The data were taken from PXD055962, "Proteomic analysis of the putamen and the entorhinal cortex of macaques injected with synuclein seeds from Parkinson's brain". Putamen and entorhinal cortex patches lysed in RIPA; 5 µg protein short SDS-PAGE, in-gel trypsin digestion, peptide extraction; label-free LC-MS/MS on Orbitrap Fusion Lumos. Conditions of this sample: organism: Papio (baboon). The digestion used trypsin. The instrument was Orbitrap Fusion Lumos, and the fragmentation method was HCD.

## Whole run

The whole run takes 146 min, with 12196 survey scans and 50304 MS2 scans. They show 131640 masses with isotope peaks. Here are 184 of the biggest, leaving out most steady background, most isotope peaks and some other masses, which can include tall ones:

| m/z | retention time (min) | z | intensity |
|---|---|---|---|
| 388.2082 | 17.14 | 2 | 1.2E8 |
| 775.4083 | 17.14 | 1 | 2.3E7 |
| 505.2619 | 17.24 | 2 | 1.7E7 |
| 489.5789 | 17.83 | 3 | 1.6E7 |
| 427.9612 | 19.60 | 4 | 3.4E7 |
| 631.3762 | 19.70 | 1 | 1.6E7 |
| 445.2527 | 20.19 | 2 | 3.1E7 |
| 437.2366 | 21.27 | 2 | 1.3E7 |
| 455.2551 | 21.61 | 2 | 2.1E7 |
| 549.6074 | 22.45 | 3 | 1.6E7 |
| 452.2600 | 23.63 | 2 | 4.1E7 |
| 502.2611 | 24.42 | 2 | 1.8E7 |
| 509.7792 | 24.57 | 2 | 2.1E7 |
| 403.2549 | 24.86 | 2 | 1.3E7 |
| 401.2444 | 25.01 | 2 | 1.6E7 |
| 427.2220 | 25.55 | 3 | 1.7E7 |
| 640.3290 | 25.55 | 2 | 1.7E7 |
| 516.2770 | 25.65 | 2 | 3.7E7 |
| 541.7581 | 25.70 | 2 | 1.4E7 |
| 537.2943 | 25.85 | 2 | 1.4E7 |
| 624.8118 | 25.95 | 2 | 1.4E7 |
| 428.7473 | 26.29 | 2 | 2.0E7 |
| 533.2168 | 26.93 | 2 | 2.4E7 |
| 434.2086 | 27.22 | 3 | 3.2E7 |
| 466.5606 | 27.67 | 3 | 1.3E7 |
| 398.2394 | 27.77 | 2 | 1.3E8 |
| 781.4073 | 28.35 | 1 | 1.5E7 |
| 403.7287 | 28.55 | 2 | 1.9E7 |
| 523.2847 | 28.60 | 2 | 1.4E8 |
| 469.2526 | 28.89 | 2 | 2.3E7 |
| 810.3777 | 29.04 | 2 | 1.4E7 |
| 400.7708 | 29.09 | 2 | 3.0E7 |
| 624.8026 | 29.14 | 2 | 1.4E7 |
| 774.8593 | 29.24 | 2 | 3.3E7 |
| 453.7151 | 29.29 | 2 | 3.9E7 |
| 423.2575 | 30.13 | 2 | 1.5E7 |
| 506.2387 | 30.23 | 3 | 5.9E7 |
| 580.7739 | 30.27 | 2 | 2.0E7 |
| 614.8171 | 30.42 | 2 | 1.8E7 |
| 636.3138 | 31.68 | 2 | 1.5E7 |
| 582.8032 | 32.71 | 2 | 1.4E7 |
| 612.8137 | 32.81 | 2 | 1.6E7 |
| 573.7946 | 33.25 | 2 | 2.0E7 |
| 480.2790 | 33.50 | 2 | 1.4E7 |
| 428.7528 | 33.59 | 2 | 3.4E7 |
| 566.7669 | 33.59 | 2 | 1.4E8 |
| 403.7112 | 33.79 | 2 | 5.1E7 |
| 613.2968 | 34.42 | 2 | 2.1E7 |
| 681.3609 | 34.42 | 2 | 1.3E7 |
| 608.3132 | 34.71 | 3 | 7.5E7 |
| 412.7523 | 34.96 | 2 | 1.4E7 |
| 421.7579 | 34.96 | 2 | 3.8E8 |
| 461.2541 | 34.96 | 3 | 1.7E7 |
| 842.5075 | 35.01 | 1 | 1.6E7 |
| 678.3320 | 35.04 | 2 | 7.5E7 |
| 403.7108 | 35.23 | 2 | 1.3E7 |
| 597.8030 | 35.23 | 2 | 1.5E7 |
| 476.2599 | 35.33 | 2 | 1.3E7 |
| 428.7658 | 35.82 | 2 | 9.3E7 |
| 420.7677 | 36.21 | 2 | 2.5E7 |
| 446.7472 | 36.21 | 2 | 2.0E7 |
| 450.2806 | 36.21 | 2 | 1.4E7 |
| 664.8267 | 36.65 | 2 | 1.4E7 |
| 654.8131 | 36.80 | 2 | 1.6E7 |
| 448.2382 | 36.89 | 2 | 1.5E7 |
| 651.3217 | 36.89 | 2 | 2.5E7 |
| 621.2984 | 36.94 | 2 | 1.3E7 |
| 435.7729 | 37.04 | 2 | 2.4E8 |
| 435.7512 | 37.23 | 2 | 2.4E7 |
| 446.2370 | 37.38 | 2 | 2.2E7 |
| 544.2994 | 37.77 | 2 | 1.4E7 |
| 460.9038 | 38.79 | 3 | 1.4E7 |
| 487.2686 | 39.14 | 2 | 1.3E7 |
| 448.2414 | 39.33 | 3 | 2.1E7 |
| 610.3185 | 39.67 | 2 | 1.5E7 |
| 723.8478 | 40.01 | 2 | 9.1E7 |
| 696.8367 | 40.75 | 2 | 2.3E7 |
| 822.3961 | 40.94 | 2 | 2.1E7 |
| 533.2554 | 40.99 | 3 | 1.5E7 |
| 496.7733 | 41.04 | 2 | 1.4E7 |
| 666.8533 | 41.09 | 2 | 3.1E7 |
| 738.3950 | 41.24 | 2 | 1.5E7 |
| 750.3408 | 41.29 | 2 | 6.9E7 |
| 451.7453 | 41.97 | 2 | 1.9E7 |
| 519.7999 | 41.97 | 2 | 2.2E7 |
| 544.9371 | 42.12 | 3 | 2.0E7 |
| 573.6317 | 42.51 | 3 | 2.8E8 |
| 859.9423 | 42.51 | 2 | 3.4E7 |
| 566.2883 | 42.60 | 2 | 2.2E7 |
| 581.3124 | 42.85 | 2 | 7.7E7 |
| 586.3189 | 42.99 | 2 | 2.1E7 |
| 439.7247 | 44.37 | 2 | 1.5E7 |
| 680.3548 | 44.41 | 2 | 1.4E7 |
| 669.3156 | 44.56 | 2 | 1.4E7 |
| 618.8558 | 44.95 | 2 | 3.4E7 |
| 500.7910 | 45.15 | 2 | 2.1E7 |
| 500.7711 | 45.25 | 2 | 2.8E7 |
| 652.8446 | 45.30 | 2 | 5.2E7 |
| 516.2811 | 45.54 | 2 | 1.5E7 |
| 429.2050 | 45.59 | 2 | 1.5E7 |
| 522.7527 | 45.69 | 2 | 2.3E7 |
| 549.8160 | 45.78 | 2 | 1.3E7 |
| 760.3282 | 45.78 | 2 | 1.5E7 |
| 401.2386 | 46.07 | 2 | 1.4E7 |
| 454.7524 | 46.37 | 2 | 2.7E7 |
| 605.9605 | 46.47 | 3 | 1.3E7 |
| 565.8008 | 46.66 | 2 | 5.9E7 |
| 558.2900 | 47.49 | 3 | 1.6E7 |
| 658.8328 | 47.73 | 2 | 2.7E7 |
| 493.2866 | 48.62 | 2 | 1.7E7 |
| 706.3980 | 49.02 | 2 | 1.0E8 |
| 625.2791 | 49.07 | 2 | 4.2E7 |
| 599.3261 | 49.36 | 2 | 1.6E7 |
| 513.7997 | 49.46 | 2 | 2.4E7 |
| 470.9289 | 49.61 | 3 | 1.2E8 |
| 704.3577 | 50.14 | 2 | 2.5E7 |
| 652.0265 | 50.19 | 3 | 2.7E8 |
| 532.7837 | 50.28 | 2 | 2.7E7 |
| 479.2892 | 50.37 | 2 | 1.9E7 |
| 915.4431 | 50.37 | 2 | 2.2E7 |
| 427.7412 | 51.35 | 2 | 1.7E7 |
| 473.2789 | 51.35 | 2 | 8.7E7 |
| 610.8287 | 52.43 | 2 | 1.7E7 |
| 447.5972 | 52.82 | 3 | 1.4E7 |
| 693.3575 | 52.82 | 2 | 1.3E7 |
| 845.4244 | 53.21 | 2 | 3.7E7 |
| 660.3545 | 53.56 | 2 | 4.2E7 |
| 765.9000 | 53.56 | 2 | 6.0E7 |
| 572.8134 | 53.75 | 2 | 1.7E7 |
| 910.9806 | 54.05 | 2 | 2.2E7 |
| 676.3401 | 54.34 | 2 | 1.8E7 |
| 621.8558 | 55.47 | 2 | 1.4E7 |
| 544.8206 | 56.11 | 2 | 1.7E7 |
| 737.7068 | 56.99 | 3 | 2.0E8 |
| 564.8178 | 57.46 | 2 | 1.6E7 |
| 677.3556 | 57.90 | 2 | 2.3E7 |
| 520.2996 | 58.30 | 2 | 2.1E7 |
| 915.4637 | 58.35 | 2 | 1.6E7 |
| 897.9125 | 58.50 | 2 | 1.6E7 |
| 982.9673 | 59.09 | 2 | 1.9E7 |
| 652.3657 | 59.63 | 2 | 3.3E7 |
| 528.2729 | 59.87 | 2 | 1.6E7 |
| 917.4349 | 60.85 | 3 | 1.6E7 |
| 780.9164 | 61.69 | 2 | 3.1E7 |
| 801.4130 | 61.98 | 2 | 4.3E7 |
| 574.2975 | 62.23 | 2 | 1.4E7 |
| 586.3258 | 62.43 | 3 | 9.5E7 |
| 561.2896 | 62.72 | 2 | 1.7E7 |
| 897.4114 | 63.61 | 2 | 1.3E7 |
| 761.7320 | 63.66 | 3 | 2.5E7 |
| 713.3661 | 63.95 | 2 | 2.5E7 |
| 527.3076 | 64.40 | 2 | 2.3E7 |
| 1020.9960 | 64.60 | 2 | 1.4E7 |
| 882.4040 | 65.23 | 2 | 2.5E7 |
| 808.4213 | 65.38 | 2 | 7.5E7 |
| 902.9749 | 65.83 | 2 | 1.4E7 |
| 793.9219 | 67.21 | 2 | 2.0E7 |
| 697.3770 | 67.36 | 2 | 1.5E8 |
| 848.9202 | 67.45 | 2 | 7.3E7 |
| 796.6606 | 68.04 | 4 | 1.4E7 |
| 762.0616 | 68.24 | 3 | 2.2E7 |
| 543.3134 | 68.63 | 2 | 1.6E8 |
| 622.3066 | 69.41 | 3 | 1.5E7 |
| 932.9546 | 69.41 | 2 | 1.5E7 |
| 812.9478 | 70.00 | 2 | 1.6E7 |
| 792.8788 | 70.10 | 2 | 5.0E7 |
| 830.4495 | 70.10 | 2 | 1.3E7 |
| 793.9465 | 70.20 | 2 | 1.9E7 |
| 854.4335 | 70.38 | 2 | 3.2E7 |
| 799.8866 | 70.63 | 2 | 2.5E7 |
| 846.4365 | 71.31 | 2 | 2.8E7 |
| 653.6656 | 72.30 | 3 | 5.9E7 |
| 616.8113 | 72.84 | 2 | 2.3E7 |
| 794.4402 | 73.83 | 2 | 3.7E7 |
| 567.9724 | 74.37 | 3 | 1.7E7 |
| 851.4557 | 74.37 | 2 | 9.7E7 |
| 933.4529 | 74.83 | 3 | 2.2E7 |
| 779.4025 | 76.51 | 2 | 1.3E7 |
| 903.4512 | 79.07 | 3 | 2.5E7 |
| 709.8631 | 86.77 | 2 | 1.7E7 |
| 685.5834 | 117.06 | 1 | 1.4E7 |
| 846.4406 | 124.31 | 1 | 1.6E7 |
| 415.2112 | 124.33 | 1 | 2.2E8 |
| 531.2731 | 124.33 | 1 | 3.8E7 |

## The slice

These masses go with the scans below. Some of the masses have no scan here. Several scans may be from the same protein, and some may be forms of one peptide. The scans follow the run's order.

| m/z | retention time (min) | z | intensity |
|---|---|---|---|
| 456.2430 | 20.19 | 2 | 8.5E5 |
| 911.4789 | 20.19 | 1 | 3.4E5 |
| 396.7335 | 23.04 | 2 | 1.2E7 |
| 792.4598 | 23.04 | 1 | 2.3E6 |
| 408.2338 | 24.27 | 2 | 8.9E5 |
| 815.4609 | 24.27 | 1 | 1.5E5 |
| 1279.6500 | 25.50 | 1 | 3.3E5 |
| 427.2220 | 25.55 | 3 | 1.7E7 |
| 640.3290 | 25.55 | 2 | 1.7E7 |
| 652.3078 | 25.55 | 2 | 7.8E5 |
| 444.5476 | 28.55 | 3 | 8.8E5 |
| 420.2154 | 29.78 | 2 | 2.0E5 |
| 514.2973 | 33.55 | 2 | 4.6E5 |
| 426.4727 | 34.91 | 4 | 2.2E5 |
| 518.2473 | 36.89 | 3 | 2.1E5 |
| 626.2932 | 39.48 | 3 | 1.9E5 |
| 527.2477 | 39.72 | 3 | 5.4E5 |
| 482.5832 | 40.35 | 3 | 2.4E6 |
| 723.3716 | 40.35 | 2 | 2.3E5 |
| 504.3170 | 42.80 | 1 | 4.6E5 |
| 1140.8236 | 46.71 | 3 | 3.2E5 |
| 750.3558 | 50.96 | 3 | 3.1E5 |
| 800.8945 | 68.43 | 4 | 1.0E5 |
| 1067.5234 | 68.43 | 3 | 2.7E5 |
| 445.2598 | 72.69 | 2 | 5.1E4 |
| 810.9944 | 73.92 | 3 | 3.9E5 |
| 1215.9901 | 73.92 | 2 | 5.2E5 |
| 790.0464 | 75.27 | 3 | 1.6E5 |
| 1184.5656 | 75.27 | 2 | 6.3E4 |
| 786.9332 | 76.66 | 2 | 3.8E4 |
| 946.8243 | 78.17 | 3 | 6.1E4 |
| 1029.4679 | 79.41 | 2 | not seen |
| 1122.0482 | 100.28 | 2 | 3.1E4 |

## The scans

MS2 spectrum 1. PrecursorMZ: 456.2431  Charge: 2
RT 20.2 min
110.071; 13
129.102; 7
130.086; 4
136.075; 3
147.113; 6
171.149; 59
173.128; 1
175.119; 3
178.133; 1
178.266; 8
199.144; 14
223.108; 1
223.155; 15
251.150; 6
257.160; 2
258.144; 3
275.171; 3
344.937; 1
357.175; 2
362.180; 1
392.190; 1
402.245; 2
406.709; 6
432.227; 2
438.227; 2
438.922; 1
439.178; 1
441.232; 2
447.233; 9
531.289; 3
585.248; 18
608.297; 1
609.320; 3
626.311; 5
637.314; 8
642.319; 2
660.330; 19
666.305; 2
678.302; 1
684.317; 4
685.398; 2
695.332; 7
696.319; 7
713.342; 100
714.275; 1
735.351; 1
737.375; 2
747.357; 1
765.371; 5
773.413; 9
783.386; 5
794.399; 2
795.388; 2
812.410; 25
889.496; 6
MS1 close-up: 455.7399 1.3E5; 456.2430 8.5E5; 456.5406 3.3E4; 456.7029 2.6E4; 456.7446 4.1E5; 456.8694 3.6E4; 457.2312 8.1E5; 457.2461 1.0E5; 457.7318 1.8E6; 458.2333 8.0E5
Peak annotations: y1 at 147.113, y2 at 275.171, y5 at 626.311, y6 at 713.342, y6++ at 357.175, y7 at 812.410, y7++ at 406.709, b2 at 199.144, b6 at 637.314, b7 at 765.371, y1-H2O at 129.102, y1-NH3 at 130.086, y2-H2O at 257.160, y2-NH3 at 258.144, y5-H2O at 608.297, y6-H2O at 695.332, y6-NH3 at 696.319, y7-H2O at 794.399, y7-NH3 at 795.388, b7-H2O at 747.357, a2 at 171.149, a6 at 609.320, a7 at 737.375, prec-H2O++ at 447.233, int. SSIE(+21.98) at 439.178
Proposed sequence: VVSSIEQK + a sodium ion in place of a proton (+21.982 Da) (site open)
Confidence: fairly confident, 90%
Protein: 14-3-3 domain-containing protein (A0A096NQ71, Papio anubis)

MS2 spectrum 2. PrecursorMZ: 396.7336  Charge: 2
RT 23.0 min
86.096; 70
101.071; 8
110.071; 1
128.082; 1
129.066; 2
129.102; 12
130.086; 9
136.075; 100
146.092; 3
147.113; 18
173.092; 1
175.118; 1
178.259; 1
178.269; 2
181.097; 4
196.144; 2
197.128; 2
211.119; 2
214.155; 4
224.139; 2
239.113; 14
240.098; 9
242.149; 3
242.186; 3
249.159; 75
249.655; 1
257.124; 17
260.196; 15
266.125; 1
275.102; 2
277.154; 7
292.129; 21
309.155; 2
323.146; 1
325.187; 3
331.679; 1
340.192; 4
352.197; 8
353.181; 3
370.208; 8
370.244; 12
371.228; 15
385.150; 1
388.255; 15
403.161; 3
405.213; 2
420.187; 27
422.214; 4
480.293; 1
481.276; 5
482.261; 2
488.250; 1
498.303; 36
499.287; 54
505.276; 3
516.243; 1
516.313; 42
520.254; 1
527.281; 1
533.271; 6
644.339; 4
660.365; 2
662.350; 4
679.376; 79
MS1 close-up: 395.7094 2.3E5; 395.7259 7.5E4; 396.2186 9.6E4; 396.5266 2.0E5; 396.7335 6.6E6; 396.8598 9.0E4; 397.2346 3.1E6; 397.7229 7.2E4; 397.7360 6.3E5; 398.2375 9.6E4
Peak annotations: y1 at 147.113, y2 at 260.196, y3 at 388.255, y5 at 516.313, y6 at 679.376, y6++ at 340.192, b2 at 277.154, b4 at 405.213, b5 at 533.271, y1-H2O at 129.102, y1-NH3 at 130.086, y2-H2O at 242.186, y3-H2O at 370.244, y3-NH3 at 371.228, y5-NH3 at 499.287, y6-NH3 at 662.350, y6-NH3++ at 331.679, b5-NH3 at 516.243, a2 at 249.159, a5 at 505.276, int. GA at 129.066, int. QI-CO at 214.155, int. QI at 242.149, int. GAQ at 257.124, int. YGA at 292.129, int. GAQI at 370.208, int. YGAQ at 420.187, imm(L/I) at 86.096, imm(Q) at 101.071, imm(Y) at 136.075
Proposed sequence: LYGAQIK
Confidence: fairly confident, 95%
Protein: CBY1 interacting BAR domain containing 2 (CIBAR2, A0A8I5P3B0, Papio anubis)

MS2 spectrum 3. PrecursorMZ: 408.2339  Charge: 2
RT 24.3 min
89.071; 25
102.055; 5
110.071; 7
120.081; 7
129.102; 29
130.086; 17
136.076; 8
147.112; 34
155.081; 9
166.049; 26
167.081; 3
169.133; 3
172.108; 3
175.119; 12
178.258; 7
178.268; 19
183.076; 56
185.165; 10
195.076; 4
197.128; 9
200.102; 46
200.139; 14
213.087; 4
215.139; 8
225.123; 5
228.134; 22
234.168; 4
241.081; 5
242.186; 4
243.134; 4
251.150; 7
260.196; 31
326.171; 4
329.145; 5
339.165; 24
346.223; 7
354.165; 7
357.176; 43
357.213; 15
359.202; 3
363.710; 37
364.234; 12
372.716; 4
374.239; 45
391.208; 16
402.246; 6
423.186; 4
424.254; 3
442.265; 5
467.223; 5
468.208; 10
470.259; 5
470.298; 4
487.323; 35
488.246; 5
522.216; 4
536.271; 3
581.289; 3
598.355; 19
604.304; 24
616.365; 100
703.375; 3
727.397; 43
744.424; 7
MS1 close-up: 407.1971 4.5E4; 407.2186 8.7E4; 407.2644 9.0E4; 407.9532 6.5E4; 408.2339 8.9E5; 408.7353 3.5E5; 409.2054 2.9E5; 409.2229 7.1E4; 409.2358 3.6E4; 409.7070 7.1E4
Peak annotations: y1 at 147.112, y2 at 260.196, y3 at 374.239, y4 at 487.323, y5 at 616.365, y6 at 744.424, y6++ at 372.716, b2 at 200.102, b3 at 329.145, y1-H2O at 129.102, y1-NH3 at 130.086, y2-H2O at 242.186, y3-NH3 at 357.213, y4-NH3 at 470.298, y5-H2O at 598.355, y6-NH3 at 727.397, y6-H2O++ at 363.710, b2-NH3 at 183.076, a2 at 172.108, int. IN-CO at 200.139, int. EI-CO at 215.139, int. EI-H2O at 225.123, int. IN at 228.134, int. EI at 243.134, int. EIN-H2O at 339.165, int. EIN at 357.176, int. EINI at 470.259, imm(E) at 102.055
Proposed sequence: AQEINIK
Confidence: confident, 99%
Protein: Heat shock protein 105 kDa (HSPH1, A0A096MWZ0, Papio anubis)

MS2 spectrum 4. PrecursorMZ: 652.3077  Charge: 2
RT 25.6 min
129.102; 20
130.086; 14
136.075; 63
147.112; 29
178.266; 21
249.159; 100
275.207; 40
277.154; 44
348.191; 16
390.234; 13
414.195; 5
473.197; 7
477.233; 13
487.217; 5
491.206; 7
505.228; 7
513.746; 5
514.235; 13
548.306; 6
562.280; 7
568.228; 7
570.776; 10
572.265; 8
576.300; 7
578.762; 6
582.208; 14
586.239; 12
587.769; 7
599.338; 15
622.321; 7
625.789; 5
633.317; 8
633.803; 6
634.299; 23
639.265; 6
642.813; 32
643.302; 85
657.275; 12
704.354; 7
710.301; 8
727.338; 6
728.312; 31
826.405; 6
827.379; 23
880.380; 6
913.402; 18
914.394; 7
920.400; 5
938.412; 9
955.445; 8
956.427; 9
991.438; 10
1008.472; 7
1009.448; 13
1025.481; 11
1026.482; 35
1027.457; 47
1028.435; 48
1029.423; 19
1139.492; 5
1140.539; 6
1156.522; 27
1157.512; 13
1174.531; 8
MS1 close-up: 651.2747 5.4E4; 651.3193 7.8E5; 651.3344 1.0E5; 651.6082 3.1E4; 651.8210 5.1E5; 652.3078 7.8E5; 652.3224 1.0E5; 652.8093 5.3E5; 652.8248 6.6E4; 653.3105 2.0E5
Peak annotations: no ion series assigned
Proposed sequence: no reliable match

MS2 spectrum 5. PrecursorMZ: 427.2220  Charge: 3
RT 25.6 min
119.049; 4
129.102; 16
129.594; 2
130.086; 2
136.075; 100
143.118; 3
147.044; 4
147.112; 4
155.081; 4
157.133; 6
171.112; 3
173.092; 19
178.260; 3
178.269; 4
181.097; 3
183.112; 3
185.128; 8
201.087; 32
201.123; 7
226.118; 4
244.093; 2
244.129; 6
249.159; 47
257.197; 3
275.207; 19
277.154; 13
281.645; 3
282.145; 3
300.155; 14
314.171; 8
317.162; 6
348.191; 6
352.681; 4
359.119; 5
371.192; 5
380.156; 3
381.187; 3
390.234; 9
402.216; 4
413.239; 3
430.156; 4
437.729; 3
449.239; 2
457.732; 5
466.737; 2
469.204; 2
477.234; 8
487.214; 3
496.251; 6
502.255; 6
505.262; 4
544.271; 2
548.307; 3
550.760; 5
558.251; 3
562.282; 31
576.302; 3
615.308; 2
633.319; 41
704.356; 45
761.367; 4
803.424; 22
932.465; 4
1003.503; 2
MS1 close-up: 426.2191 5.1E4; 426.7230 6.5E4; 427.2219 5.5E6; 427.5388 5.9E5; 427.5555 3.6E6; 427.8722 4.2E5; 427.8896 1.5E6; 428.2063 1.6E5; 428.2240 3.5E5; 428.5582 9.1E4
Peak annotations: y1 at 147.112, y2 at 275.207, y3 at 390.234, y4 at 505.262, y5 at 562.282, y5++ at 281.645, y6 at 633.319, y6++ at 317.162, y7 at 704.356, y7++ at 352.681, y8 at 803.424, y8++ at 402.216, y9 at 932.465, y9++ at 466.737, y10 at 1003.503, y10++ at 502.255, b2 at 277.154, b3 at 348.191, b4 at 477.234, b5 at 576.302, y1-H2O at 129.102, y1-NH3 at 130.086, y2-H2O at 257.197, y2-NH3++ at 129.594, y4-H2O++ at 244.129, y5-H2O at 544.271, y6-H2O at 615.308, y9-H2O++ at 457.732, a2 at 249.159, a4 at 449.239, a5 at 548.307, int. VA-CO at 143.118, int. LA-CO at 157.133, int. VA at 171.112, int. AE-CO at 173.092, int. LA at 185.128, int. AE at 201.087, int. AGD at 244.093, int. AEV-H2O at 282.145, int. AEV at 300.155, int. LAE at 314.171, int. AGDD at 359.119, int. AEVA at 371.192, int. LAEV at 413.239, imm(Y) at 136.075
Proposed sequence: YLAEVAAGDDKK
Confidence: confident, 99%
Protein: 14-3-3 domain-containing protein (A0A096NQ71, Papio anubis)

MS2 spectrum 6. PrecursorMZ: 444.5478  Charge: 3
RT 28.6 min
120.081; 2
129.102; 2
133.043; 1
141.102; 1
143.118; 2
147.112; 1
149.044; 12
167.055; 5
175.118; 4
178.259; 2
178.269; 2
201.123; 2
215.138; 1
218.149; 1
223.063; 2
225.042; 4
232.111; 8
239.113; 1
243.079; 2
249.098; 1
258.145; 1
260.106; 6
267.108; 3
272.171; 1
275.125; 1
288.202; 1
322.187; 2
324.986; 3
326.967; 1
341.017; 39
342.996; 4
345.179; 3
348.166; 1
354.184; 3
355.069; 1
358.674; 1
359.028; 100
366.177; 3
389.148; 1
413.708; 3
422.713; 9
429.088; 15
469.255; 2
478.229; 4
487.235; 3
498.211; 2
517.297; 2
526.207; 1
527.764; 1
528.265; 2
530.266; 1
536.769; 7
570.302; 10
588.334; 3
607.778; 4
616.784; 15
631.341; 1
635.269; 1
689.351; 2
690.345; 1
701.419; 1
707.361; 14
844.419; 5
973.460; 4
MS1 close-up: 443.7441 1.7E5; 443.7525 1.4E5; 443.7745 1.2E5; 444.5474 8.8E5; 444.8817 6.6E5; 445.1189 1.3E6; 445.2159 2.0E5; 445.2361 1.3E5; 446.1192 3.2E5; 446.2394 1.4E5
Peak annotations: y1 at 175.118, y2 at 322.187, y3 at 469.255, y4 at 570.302, y5 at 707.361, y5++ at 354.184, y6 at 844.419, y6++ at 422.713, y7 at 973.460, y7++ at 487.235, y8++ at 536.769, y9++ at 616.784, b2 at 260.106, y5-H2O at 689.351, y5-H2O++ at 345.179, y6-H2O++ at 413.708, y7-H2O++ at 478.229, y8-H2O++ at 527.764, y9-H2O++ at 607.778, a2 at 232.111, int. VEH-H2O at 348.166, int. VEH at 366.177, int. C(+57.02)VE at 389.148, int. C(+57.02)VEH at 526.207, imm(F) at 120.081, imm(C(cam)) at 133.043
Proposed sequence: VC(+57.02)VEHHTFFR
Confidence: confident, 99%
Protein: Erythrocyte membrane protein band 4.1 like 3 (EPB41L3, A0A2I3MPL2, Papio anubis)

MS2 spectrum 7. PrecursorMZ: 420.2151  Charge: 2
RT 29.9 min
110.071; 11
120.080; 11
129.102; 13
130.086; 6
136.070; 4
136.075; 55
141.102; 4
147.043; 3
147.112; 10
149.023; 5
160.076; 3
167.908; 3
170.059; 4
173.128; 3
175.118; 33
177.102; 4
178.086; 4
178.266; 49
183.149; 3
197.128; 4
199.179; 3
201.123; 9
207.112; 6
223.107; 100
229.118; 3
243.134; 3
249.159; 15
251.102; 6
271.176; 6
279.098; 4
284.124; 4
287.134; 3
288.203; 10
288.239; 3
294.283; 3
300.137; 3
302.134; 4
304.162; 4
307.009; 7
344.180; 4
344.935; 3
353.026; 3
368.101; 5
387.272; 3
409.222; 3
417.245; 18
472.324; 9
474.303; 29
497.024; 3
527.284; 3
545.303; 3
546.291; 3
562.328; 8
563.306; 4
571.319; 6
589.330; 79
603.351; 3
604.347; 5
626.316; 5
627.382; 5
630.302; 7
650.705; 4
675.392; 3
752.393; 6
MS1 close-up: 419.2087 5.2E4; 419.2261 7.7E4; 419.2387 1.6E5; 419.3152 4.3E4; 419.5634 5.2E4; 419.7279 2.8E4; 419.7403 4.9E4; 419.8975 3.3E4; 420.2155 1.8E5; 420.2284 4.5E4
Peak annotations: y1 at 175.118, y2 at 288.203, y3 at 387.272, y4 at 474.303, y5 at 589.330, y6 at 752.393, b2 at 251.102, y2-NH3 at 271.176, y5-H2O at 571.319, a2 at 223.107, int. YD at 279.098, int. DSV-H2O at 284.124, int. DSV at 302.134, imm(Y) at 136.075
Proposed sequence: SYDSVIR
Confidence: confident, 99%
Protein: Metabotropic glutamate receptor 3 (GRM3, A0A096NQX7, Papio anubis)

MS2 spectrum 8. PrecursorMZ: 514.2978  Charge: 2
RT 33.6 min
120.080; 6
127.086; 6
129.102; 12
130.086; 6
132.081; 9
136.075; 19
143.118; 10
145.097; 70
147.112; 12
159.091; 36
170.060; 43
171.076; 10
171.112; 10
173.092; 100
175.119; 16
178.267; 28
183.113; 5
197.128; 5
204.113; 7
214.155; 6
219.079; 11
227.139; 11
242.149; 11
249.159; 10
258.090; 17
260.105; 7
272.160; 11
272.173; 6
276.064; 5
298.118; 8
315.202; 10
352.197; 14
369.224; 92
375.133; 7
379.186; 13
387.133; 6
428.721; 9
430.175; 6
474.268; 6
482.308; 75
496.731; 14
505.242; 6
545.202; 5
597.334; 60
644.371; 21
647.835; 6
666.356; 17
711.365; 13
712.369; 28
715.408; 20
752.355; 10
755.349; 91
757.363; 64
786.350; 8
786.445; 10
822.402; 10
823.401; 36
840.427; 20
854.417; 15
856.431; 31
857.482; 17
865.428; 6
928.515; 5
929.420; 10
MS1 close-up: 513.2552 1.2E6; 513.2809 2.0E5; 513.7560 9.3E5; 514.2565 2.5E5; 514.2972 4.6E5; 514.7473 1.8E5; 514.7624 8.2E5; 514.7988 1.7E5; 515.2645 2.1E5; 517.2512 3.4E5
Peak annotations: y1 at 175.119, y4 at 474.268, y6 at 644.371, y7 at 715.408, y8 at 786.445, y9 at 857.482, y10 at 928.515, b2 at 171.112, b3 at 242.149, a2 at 143.118, a3 at 214.155
Proposed sequence: VAAAAGLAVER
Confidence: fairly confident, 90%
Protein: Synaptotagmin-7 (SYT7, A0A096MPA7, Papio anubis)
Probably co-isolated: TAVC(+57.02)DIPPR [z=2] - b2 at 173.092, b3 at 272.160, y2 at 272.173, y3 at 369.224, y4 at 482.308, y5 at 597.334, y6 at 757.363, y7 at 856.431

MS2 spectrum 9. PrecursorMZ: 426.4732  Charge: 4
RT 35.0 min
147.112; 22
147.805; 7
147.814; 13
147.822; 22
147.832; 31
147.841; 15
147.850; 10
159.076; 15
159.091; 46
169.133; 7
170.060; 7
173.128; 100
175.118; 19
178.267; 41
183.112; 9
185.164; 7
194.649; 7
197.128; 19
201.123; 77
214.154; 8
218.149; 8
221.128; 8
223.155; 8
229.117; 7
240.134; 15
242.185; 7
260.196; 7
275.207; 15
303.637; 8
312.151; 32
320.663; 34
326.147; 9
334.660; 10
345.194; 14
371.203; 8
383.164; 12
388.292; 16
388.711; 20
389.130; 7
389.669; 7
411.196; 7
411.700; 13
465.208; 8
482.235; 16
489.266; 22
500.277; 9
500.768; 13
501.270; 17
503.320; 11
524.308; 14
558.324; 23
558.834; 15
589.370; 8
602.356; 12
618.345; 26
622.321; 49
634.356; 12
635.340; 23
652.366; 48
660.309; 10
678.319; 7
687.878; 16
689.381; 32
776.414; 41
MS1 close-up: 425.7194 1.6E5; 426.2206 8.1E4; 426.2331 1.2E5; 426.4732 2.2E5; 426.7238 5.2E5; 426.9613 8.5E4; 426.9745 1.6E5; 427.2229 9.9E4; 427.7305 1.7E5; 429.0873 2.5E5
Peak annotations: y1 at 147.112, y2 at 275.207, y3 at 388.292, y3++ at 194.649, y4 at 503.320, y5 at 618.345, y6 at 689.381, y6++ at 345.194, y7 at 776.414, y7++ at 388.711, y9-H2O++ at 500.277, y9-NH3++ at 500.768, b2-H2O at 240.134, b4-H2O at 482.235, b5-H2O++ at 334.660, int. KNQ at 371.203, int. SADD at 389.130, imm(W) at 159.091
Proposed sequence: EKNQWQLSADDLKK
Confidence: confident, 99%
Protein: 2',3'-cyclic-nucleotide 3'-phosphodiesterase (CNP, A0A096P5R1, Papio anubis)

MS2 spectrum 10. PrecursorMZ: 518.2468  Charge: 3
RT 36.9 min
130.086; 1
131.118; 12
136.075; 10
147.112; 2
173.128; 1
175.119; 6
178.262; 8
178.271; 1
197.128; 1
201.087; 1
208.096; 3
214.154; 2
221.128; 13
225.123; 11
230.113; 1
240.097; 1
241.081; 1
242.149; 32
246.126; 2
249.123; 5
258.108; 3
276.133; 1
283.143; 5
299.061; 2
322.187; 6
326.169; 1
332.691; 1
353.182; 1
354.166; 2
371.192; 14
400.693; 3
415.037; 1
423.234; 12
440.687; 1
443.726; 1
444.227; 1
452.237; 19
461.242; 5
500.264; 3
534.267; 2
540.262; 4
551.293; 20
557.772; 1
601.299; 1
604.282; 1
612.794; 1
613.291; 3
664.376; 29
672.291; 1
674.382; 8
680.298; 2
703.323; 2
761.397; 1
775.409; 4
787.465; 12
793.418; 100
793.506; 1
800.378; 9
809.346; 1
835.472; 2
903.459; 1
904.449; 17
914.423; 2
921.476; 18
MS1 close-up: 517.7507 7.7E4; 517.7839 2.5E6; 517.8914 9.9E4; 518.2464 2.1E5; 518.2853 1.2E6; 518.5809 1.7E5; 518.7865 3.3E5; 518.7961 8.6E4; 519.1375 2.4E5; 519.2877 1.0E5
Peak annotations: y1 at 175.119, y4 at 540.262, y5 at 703.323, y6 at 800.378, y6++ at 400.693, y7 at 914.423, y9++ at 557.772, y10-H2O++ at 612.794, y10-NH3++ at 613.291, a2 at 283.143, imm(Y) at 136.075
Proposed sequence: YFQSLNPYNNHR
Confidence: fairly confident, 90%
Protein: Metabotropic glutamate receptor 3 (GRM3, A0A096NQX7, Papio anubis)
Probably co-isolated: IQEIQTFR [z=2] - b2 at 242.149, y2 at 322.187, b3 at 371.192, y3 at 423.234, y4 at 551.293, y5 at 664.376, y6 at 793.418, y7 at 921.476

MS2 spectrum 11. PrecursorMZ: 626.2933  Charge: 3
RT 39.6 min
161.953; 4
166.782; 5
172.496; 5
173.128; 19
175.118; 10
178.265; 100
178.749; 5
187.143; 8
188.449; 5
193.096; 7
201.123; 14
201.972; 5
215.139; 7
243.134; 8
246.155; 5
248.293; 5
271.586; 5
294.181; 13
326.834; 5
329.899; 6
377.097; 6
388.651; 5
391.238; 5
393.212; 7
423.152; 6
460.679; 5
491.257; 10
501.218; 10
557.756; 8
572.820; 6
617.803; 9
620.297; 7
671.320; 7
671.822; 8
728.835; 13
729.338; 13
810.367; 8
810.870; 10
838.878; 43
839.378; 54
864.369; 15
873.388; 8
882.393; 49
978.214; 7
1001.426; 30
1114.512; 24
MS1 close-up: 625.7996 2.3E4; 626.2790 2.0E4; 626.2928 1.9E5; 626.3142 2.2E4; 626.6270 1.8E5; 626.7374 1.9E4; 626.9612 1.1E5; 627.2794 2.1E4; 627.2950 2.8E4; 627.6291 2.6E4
Peak annotations: y1 at 175.118, y4 at 491.257, y5 at 620.297, y7 at 864.369, y8 at 1001.426, y8++ at 501.218, y9 at 1114.512, y9++ at 557.756, y11++ at 671.320, y12++ at 728.835, y13++ at 810.367, y14++ at 838.878, y15++ at 882.393, b2 at 201.123, y15-H2O++ at 873.388, a2 at 173.128, int. SGYD at 423.152, y11++ 13C at 671.822, y12++ 13C at 729.338, y13++ 13C at 810.870, y14++ 13C at 839.378
Proposed sequence: LSGYDQVLHEDETTNR
Confidence: confident, 99%
Protein: Guanine nucleotide-binding protein G(o) subunit alpha (A0A2I3MEU8, Papio anubis)

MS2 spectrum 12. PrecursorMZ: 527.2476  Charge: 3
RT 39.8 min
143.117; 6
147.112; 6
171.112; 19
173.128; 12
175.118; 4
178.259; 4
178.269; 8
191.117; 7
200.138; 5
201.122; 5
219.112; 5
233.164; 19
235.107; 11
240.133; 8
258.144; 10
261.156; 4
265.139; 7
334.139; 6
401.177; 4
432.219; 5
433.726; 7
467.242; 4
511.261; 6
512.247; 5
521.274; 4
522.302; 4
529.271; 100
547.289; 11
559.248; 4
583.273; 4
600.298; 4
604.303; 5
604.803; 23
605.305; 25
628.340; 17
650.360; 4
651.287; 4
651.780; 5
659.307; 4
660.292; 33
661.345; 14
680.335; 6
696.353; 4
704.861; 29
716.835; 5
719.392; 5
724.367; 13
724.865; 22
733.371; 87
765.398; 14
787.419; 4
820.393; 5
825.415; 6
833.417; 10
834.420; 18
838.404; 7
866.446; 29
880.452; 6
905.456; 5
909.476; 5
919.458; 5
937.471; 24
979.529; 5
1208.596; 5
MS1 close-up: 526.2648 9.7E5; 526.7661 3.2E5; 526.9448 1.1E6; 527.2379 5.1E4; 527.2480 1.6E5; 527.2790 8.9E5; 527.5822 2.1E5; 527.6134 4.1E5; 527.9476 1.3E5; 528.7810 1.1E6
Peak annotations: y1 at 175.118, y4 at 522.302, y5 at 650.360, y6 at 787.419, y10++ at 660.292, y11++ at 716.835, b2 at 261.156, y10-H2O++ at 651.287, y10-NH3++ at 651.780, a2 at 233.164
Proposed sequence: FIC(+57.02)EQDHQSFLR
Confidence: fairly confident, 90%
Protein: Heat shock protein 105 kDa (HSPH1, A0A096MWZ0, Papio anubis)
Probably co-isolated: IGSLDNITHVPGGGNK [z=3] - y1 at 147.112, b2 at 171.112, b3 at 258.144, y5 at 432.219, y6 at 529.271, b6 at 600.298, y7 at 628.340, y8 at 765.398, y9 at 866.446, y10 at 979.529, y12 at 1208.596

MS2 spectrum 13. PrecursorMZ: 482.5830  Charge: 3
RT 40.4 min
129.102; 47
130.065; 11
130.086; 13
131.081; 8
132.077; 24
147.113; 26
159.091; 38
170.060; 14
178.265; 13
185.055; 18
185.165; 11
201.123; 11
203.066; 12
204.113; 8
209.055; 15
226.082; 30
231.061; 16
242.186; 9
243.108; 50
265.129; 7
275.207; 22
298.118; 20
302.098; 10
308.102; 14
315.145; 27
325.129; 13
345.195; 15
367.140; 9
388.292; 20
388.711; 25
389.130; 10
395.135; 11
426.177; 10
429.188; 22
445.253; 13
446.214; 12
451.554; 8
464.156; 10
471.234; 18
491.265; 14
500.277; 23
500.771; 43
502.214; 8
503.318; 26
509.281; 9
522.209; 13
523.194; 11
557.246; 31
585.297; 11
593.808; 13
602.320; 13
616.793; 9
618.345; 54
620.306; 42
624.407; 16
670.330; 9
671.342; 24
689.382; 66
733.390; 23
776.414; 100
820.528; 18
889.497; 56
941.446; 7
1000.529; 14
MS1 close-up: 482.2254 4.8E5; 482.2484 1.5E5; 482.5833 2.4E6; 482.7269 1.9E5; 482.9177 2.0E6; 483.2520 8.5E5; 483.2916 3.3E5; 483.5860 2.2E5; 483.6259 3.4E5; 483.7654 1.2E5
Against scan 9, this peptide measures about 257.14 Da lighter. The peaks in common include that scan's y2, y3, y4, y5, y6, y6++, y7 and y7++.
Peak annotations: y1 at 147.113, y2 at 275.207, y3 at 388.292, y4 at 503.318, y5 at 618.345, y6 at 689.382, y6++ at 345.195, y7 at 776.414, y7++ at 388.711, y8 at 889.497, y8++ at 445.253, y9++ at 509.281, y10++ at 602.320, b2 at 243.108, b3 at 429.188, b4 at 557.246, b5 at 670.330, y1-H2O at 129.102, y1-NH3 at 130.086, y9-NH3 at 1000.529, y9-H2O++ at 500.277, y9-NH3++ at 500.771, y10-NH3++ at 593.808, b2-NH3 at 226.082, int. LS at 201.123, int. DD-CO at 203.066, int. DD at 231.061, int. LK at 242.186, int. ADD at 302.098, int. QW at 315.145, int. SADD at 389.130, imm(W) at 159.091
Proposed sequence: NQWQLSADDLKK
Confidence: confident, 99%
Protein: 2',3'-cyclic-nucleotide 3'-phosphodiesterase (CNP, A0A096P5R1, Papio anubis)

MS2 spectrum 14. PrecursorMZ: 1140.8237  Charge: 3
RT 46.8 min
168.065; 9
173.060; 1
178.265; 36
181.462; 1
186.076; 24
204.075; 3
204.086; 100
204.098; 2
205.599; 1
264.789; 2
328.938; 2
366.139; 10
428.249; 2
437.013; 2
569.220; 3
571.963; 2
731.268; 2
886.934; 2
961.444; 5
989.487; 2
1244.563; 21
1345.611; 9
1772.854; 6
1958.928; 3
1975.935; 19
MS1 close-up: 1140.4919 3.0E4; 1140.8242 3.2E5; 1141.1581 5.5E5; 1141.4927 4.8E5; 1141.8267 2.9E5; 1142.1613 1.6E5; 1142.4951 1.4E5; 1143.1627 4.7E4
Peak annotations: no ion series assigned
Proposed sequence: unassigned

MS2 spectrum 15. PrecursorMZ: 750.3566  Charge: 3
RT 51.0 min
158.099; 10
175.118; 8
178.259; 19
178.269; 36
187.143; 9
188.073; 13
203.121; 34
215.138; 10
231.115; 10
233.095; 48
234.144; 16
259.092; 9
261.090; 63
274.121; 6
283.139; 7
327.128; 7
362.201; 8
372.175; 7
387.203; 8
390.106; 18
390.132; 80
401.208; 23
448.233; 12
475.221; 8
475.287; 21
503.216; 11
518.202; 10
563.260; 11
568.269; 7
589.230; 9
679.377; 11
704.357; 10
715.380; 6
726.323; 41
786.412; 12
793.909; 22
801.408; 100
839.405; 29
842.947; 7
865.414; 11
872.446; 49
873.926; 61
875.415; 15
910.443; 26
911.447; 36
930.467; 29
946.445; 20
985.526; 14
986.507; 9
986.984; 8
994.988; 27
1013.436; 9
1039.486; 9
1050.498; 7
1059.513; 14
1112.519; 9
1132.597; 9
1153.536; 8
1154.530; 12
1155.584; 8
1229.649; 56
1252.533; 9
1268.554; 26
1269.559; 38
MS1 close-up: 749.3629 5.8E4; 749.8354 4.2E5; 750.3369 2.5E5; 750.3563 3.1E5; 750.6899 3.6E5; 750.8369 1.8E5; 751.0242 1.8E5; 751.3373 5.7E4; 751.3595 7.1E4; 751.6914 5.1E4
Peak annotations: y2 at 234.144, y3 at 362.201, y4 at 475.287, y6 at 704.357, y7 at 801.408, y7++ at 401.208, y8 at 872.446, y9 at 985.526, y10 at 1132.597, y11 at 1229.649, y12++ at 679.377, y15++ at 793.909, y16++ at 873.926, y17++ at 930.467, y18++ at 994.988, y19++ at 1059.513, b2 at 261.090, b3 at 390.132, b4 at 503.216, y16-NH3++ at 865.414, y19-H2O++ at 1050.498, a2 at 233.095, a4 at 475.221, int. EE at 259.092, int. IC(+57.02) at 274.121, int. APN at 283.139, int. PND at 327.128, int. EEI at 372.175, int. C(+57.02)GGD at 390.106, int. PNDLQ at 568.269
Proposed sequence: MEEIC(+57.02)GGDKPFLAPNDLQSK
Confidence: confident, 99%
Protein: Atlastin-1 (ATL1, A0A2I3LHZ9, Papio anubis)

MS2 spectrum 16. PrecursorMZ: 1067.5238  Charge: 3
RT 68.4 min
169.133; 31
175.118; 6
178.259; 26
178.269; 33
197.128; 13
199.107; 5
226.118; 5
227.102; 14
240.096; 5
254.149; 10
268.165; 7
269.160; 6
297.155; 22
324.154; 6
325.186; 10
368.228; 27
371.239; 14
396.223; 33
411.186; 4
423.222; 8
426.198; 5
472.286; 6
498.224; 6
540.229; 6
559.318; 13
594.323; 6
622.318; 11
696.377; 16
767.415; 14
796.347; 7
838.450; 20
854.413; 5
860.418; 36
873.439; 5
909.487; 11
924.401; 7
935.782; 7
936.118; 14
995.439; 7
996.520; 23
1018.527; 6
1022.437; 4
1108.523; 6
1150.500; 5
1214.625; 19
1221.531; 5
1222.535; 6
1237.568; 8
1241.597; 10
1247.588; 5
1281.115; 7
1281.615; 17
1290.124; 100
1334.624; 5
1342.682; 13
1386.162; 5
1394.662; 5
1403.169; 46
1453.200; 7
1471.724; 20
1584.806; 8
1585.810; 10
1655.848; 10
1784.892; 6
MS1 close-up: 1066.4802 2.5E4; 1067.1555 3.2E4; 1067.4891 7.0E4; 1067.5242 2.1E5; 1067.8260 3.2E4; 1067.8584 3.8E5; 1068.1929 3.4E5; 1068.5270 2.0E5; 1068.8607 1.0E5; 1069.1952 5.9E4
Peak annotations: y1 at 175.118, y3 at 371.239, y4 at 472.286, y5 at 559.318, y6 at 696.377, y7 at 767.415, y8 at 838.450, y9 at 909.487, y10 at 996.520, y12 at 1214.625, y13 at 1342.682, y14 at 1471.724, y15 at 1584.806, y16 at 1655.848, y23++ at 1241.597, y24++ at 1290.124, y26++ at 1403.169, b4 at 297.155, b5 at 396.223, b7 at 622.318, y24-H2O++ at 1281.115, y24-NH3++ at 1281.615, y26-NH3++ at 1394.662, a4 at 269.160, a5 at 368.228, a7 at 594.323, int. PV-CO at 169.133, int. PV at 197.128, int. TP at 199.107, int. GAP at 226.118, int. PE at 227.102, int. APV at 268.165, int. PEP at 324.154, int. GAPV at 325.186, int. EPPS at 411.186, int. PVPE at 423.222, int. PPSEE at 540.229, y15 13C at 1585.810
Proposed sequence: AGAPVPEPPSEEQQQALEQFASAAAHSTPVR
Confidence: confident, 98%
Protein: Erythrocyte membrane protein band 4.1 like 3 (EPB41L3, A0A2I3MPL2, Papio anubis)

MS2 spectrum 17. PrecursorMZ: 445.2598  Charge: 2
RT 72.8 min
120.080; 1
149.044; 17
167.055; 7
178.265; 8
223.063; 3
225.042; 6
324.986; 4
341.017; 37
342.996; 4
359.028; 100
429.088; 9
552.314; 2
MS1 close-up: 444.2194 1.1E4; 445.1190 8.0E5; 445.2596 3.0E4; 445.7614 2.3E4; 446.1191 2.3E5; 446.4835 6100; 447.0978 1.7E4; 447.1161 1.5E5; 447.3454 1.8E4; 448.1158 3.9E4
Peak annotations: y4 at 552.314
Proposed sequence: (-17.03)-QLLTYIR
Confidence: tentative, 60%
Protein: COP9 signalosome complex subunit 2 (A0A8I5N1Q0, Papio anubis), if the peptide is right

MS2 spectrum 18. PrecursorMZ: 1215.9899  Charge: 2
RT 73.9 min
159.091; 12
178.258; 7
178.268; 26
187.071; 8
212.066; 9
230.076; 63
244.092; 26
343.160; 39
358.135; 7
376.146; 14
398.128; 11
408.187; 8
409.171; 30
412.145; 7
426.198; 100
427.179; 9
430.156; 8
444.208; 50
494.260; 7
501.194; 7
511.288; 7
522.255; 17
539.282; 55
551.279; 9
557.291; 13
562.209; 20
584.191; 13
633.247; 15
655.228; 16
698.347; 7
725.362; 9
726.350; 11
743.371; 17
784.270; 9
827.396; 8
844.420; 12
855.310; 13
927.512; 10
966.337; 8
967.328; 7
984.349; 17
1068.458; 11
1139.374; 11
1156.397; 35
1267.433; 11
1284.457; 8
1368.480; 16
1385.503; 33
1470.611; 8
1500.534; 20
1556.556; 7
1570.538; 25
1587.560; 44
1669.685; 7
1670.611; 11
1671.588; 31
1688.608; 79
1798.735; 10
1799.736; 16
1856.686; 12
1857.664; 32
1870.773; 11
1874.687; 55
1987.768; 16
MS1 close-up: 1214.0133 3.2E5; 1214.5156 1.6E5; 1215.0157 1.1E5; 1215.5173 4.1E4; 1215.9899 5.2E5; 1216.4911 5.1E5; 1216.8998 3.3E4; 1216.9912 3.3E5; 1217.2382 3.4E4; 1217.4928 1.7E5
Peak annotations: y4 at 376.146, y6 at 562.209, y7 at 633.247, y10 at 984.349, y12 at 1156.397, y13 at 1284.457, y14 at 1385.503, y15 at 1500.534, y16 at 1587.560, y17 at 1688.608, y18 at 1874.687, y19 at 1987.768, b2 at 230.076, b3 at 343.160, b4 at 444.208, b5 at 557.291, b6 at 743.371, b7 at 844.420, b15 at 1669.685, b16 at 1798.735, y2-H2O at 244.092, y4-H2O at 358.135, y10-H2O at 966.337, y10-NH3 at 967.328, y12-NH3 at 1139.374, y13-NH3 at 1267.433, y14-NH3 at 1368.480, y16-NH3 at 1570.538, y17-H2O at 1670.611, y17-NH3 at 1671.588, y18-H2O at 1856.686, y18-NH3 at 1857.664, b2-H2O at 212.066, b4-H2O at 426.198, b4-NH3 at 427.179, b5-H2O at 539.282, b6-H2O at 725.362, b6-NH3 at 726.350, b7-NH3 at 827.396, int. GE at 187.071, imm(W) at 159.091, b16 13C at 1799.736
Proposed sequence: DNLTLWTSDTQGDEAEAGEGGEN with a sodium ion in place of a proton (+21.982 Da); the site is not settled
Confidence: fairly confident, 90%
Protein: 14-3-3 domain-containing protein (A0A096NQ71, Papio anubis)

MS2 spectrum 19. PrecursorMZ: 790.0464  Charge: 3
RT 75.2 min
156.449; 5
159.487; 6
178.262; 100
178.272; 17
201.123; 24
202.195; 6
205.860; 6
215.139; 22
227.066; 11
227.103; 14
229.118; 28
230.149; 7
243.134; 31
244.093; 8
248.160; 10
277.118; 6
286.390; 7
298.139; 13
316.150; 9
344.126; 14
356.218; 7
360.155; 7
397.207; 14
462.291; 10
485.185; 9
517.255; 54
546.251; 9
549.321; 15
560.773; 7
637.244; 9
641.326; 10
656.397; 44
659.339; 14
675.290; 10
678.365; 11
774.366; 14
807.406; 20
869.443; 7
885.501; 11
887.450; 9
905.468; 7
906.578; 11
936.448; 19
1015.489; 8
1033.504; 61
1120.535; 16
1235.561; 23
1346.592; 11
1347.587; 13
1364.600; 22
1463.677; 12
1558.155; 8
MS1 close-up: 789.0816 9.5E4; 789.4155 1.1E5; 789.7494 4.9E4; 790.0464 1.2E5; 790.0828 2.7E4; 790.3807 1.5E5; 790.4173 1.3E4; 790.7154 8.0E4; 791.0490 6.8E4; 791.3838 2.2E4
Peak annotations: y2 at 248.160, y4 at 462.291, y5 at 549.321, y6 at 678.365, y7 at 807.406, y8 at 936.448, y9 at 1033.504, y9++ at 517.255, y10 at 1120.535, y10++ at 560.773, y11 at 1235.561, y12 at 1364.600, y13 at 1463.677, b2 at 229.118, b3 at 316.150, b8 at 905.468, y2-H2O at 230.149, y9-H2O at 1015.489, y12-H2O at 1346.592, y12-NH3 at 1347.587, b3-H2O at 298.139, b4-H2O at 397.207, b7-H2O at 774.366, b8-H2O at 887.450, a2 at 201.123, int. TL at 215.139, int. PE at 227.103, int. FE at 277.118, int. PEEE at 485.185
Proposed sequence: VESVFETLVEDSPEEESTLTK
Confidence: confident, 99%
Protein: Hypoxia up-regulated protein 1 (HYOU1, A0A096N338, Papio anubis)

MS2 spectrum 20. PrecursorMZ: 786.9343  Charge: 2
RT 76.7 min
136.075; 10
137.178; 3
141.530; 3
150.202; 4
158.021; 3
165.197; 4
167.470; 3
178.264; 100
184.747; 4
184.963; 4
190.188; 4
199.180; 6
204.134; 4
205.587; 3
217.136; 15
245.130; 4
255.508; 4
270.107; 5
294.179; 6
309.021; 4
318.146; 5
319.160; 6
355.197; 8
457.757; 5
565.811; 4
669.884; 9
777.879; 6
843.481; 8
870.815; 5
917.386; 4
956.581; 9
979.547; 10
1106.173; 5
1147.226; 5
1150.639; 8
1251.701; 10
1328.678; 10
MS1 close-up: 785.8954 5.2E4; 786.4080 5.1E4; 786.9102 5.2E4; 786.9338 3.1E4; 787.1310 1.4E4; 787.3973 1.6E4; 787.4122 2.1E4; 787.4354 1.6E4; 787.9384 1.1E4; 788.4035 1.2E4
Peak annotations: y2 at 204.134, y3 at 319.160, y9 at 956.581, y13++ at 669.884, imm(Y) at 136.075
Proposed sequence: YAPDGILGLQLIN(+0.98)GK
Confidence: fairly confident, 85%
Protein: Glutamate receptor (GRIN1, A0A096NWP3, Papio anubis)

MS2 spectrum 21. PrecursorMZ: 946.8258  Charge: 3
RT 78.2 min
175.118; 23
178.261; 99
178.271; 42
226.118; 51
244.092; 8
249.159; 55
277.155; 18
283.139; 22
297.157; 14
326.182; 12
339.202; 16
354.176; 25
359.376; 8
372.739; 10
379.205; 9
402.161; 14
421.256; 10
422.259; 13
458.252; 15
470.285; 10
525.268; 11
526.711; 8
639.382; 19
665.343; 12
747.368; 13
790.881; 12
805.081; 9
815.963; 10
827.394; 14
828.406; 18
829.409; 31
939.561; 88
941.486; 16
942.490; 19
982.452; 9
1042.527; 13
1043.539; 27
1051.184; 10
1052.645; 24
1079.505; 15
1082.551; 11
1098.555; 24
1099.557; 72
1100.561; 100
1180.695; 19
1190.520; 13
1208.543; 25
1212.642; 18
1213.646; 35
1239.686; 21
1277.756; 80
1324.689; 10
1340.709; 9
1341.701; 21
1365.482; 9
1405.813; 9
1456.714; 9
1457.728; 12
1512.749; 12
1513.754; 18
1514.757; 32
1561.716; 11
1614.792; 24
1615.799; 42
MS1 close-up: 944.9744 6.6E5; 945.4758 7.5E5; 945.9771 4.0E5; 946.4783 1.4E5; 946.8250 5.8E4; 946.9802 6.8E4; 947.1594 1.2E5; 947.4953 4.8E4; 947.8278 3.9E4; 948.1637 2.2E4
Peak annotations: y1 at 175.118, y8 at 939.561, y8++ at 470.285, y9 at 1052.645, y10 at 1180.695, y11 at 1277.756, y11++ at 639.382, y13 at 1405.813, y16++ at 815.963, b11 at 1079.505, b12 at 1208.543, b17 at 1561.716, b7-H2O at 747.368, b12-H2O at 1190.520, int. PGA at 226.118, int. N(+0.98)GA at 244.092, int. PGAG at 283.139, int. PAQ at 297.157, int. PQL at 339.202, int. GAPQ at 354.176, int. PAQLN(+0.98) at 525.268
Proposed sequence: EPEPAQLN(+0.98)GAAEPGAGAPQLPEALLLQR
Confidence: fairly confident, 90%
Protein: Alpha-1-syntrophin (CDK5RAP1, A0A8I5N6C2, Papio anubis)

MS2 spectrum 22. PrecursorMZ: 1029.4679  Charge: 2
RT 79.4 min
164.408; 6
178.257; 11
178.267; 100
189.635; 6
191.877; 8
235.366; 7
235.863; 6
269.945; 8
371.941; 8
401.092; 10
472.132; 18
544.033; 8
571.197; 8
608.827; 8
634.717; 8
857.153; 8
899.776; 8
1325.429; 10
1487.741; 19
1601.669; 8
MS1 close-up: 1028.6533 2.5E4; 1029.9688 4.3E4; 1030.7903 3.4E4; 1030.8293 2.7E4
Peak annotations: y13 at 1487.741, b3 at 401.092, b4 at 472.132, b5 at 571.197
Proposed sequence: C(+39.99)C(+57.02)PAVGTLYNTNTLESFK
Confidence: tentative, 40%
Protein: Ubiquitin-like modifier-activating enzyme ATG7 (ATG7, A0A8I5NC53, Papio anubis), if the peptide is right

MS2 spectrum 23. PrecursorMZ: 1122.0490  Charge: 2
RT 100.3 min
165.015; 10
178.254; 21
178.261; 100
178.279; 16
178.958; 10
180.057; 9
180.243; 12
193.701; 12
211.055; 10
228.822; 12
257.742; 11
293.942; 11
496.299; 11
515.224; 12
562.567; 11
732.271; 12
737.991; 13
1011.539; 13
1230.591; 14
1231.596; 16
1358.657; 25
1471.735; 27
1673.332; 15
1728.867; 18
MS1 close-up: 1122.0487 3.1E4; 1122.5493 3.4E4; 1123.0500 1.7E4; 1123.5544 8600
Peak annotations: y10 at 1230.591, y11 at 1358.657, y12 at 1471.735, y15 at 1728.867, b4 at 515.224, y10 13C at 1231.596
Proposed sequence: (+42.01)-ATNWGSLLQDEQQLEELAR
Confidence: tentative, 60%
Protein: Glutathione synthetase (GSS, A0A096NUR3, Papio anubis), if the peptide is right

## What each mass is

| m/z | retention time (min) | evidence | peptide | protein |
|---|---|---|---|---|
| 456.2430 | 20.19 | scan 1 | VVSSIEQK, carrying a sodium ion in place of a proton (+21.982 Da) at an undetermined site | 14-3-3 domain-containing protein (A0A096NQ71) |
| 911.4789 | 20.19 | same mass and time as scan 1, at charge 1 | VVSSIEQK + a sodium ion in place of a proton (+21.982 Da) (site open) | 14-3-3 domain-containing protein (A0A096NQ71) |
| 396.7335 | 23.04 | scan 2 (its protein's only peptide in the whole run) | LYGAQIK | CIBAR2 (rests on one peptide) |
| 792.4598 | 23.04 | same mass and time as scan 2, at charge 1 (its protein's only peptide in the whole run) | LYGAQIK | CIBAR2 (rests on one peptide) |
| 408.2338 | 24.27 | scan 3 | AQEINIK | HSPH1 |
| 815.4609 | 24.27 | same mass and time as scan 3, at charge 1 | AQEINIK | HSPH1 |
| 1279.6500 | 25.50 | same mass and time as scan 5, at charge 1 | YLAEVAAGDDKK | 14-3-3 domain-containing protein (A0A096NQ71) |
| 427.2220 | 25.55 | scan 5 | YLAEVAAGDDKK | 14-3-3 domain-containing protein (A0A096NQ71) |
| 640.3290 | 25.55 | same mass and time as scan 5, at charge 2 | YLAEVAAGDDKK | 14-3-3 domain-containing protein (A0A096NQ71) |
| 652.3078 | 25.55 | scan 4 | unknown | - |
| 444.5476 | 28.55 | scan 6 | VC(+57.02)VEHHTFFR | EPB41L3 |
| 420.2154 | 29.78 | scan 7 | SYDSVIR | GRM3 |
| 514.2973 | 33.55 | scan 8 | VAAAAGLAVER | SYT7 |
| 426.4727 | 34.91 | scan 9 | EKNQWQLSADDLKK | CNP |
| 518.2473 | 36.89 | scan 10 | YFQSLNPYNNHR | GRM3 |
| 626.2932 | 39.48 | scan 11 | LSGYDQVLHEDETTNR | Guanine nucleotide-binding protein G(o) subunit alpha (A0A2I3MEU8) |
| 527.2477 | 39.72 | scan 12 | FIC(+57.02)EQDHQSFLR | HSPH1 |
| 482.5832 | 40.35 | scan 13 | NQWQLSADDLKK | CNP |
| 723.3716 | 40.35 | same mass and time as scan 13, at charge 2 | NQWQLSADDLKK | CNP |
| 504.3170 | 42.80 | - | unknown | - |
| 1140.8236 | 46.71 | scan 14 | unknown | - |
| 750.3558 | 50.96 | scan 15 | MEEIC(+57.02)GGDKPFLAPNDLQSK | ATL1 |
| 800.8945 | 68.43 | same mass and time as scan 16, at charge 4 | AGAPVPEPPSEEQQQALEQFASAAAHSTPVR | EPB41L3 |
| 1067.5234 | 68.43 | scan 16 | AGAPVPEPPSEEQQQALEQFASAAAHSTPVR | EPB41L3 |
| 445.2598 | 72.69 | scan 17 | (-17.03)-QLLTYIR (uncertain) | COP9 signalosome complex subunit 2 (A0A8I5N1Q0), if the peptide is right |
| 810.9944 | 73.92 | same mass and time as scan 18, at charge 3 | DNLTLWTSDTQGDEAEAGEGGEN + a sodium ion in place of a proton (+21.982 Da) (site open) | 14-3-3 domain-containing protein (A0A096NQ71) |
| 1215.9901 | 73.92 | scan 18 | DNLTLWTSDTQGDEAEAGEGGEN, carrying a sodium ion in place of a proton (+21.982 Da) at an undetermined site | 14-3-3 domain-containing protein (A0A096NQ71) |
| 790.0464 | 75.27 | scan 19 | VESVFETLVEDSPEEESTLTK | HYOU1 |
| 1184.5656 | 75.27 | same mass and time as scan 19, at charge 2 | VESVFETLVEDSPEEESTLTK | HYOU1 |
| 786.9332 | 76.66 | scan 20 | YAPDGILGLQLIN(+0.98)GK | GRIN1 |
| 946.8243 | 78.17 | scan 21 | EPEPAQLN(+0.98)GAAEPGAGAPQLPEALLLQR | CDK5RAP1 |
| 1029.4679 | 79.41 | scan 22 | C(+39.99)C(+57.02)PAVGTLYNTNTLESFK (only a guess) | ATG7, if the peptide is right |
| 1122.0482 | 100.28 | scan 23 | (+42.01)-ATNWGSLLQDEQQLEELAR (uncertain) | GSS, if the peptide is right |

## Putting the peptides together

- Scans 1, 5 and 18: 3 peptides of 14-3-3 domain-containing protein (A0A096NQ71, Papio anubis). These scans cover residues 61-68, 128-139 and 223-245 of its 245 residues.
- Scans 3 and 12: 2 peptides of Heat shock protein 105 kDa (HSPH1, A0A096MWZ0, Papio anubis). These scans cover residues 783-794 and 909-915 of its 978 residues.
- Scans 6 and 16: 2 peptides of Erythrocyte membrane protein band 4.1 like 3 (EPB41L3, A0A2I3MPL2, Papio anubis). These scans cover residues 174-204 and 524-533 of its 1254 residues.
- Scans 7 and 10: 2 peptides of Metabotropic glutamate receptor 3 (GRM3, A0A096NQX7, Papio anubis). These scans cover residues 255-261 and 336-347 of its 879 residues.
- Scans 9 and 13: 2 peptides of 2',3'-cyclic-nucleotide 3'-phosphodiesterase (CNP, A0A096P5R1, Papio anubis). These scans cover residues 163-176 of its 421 residues.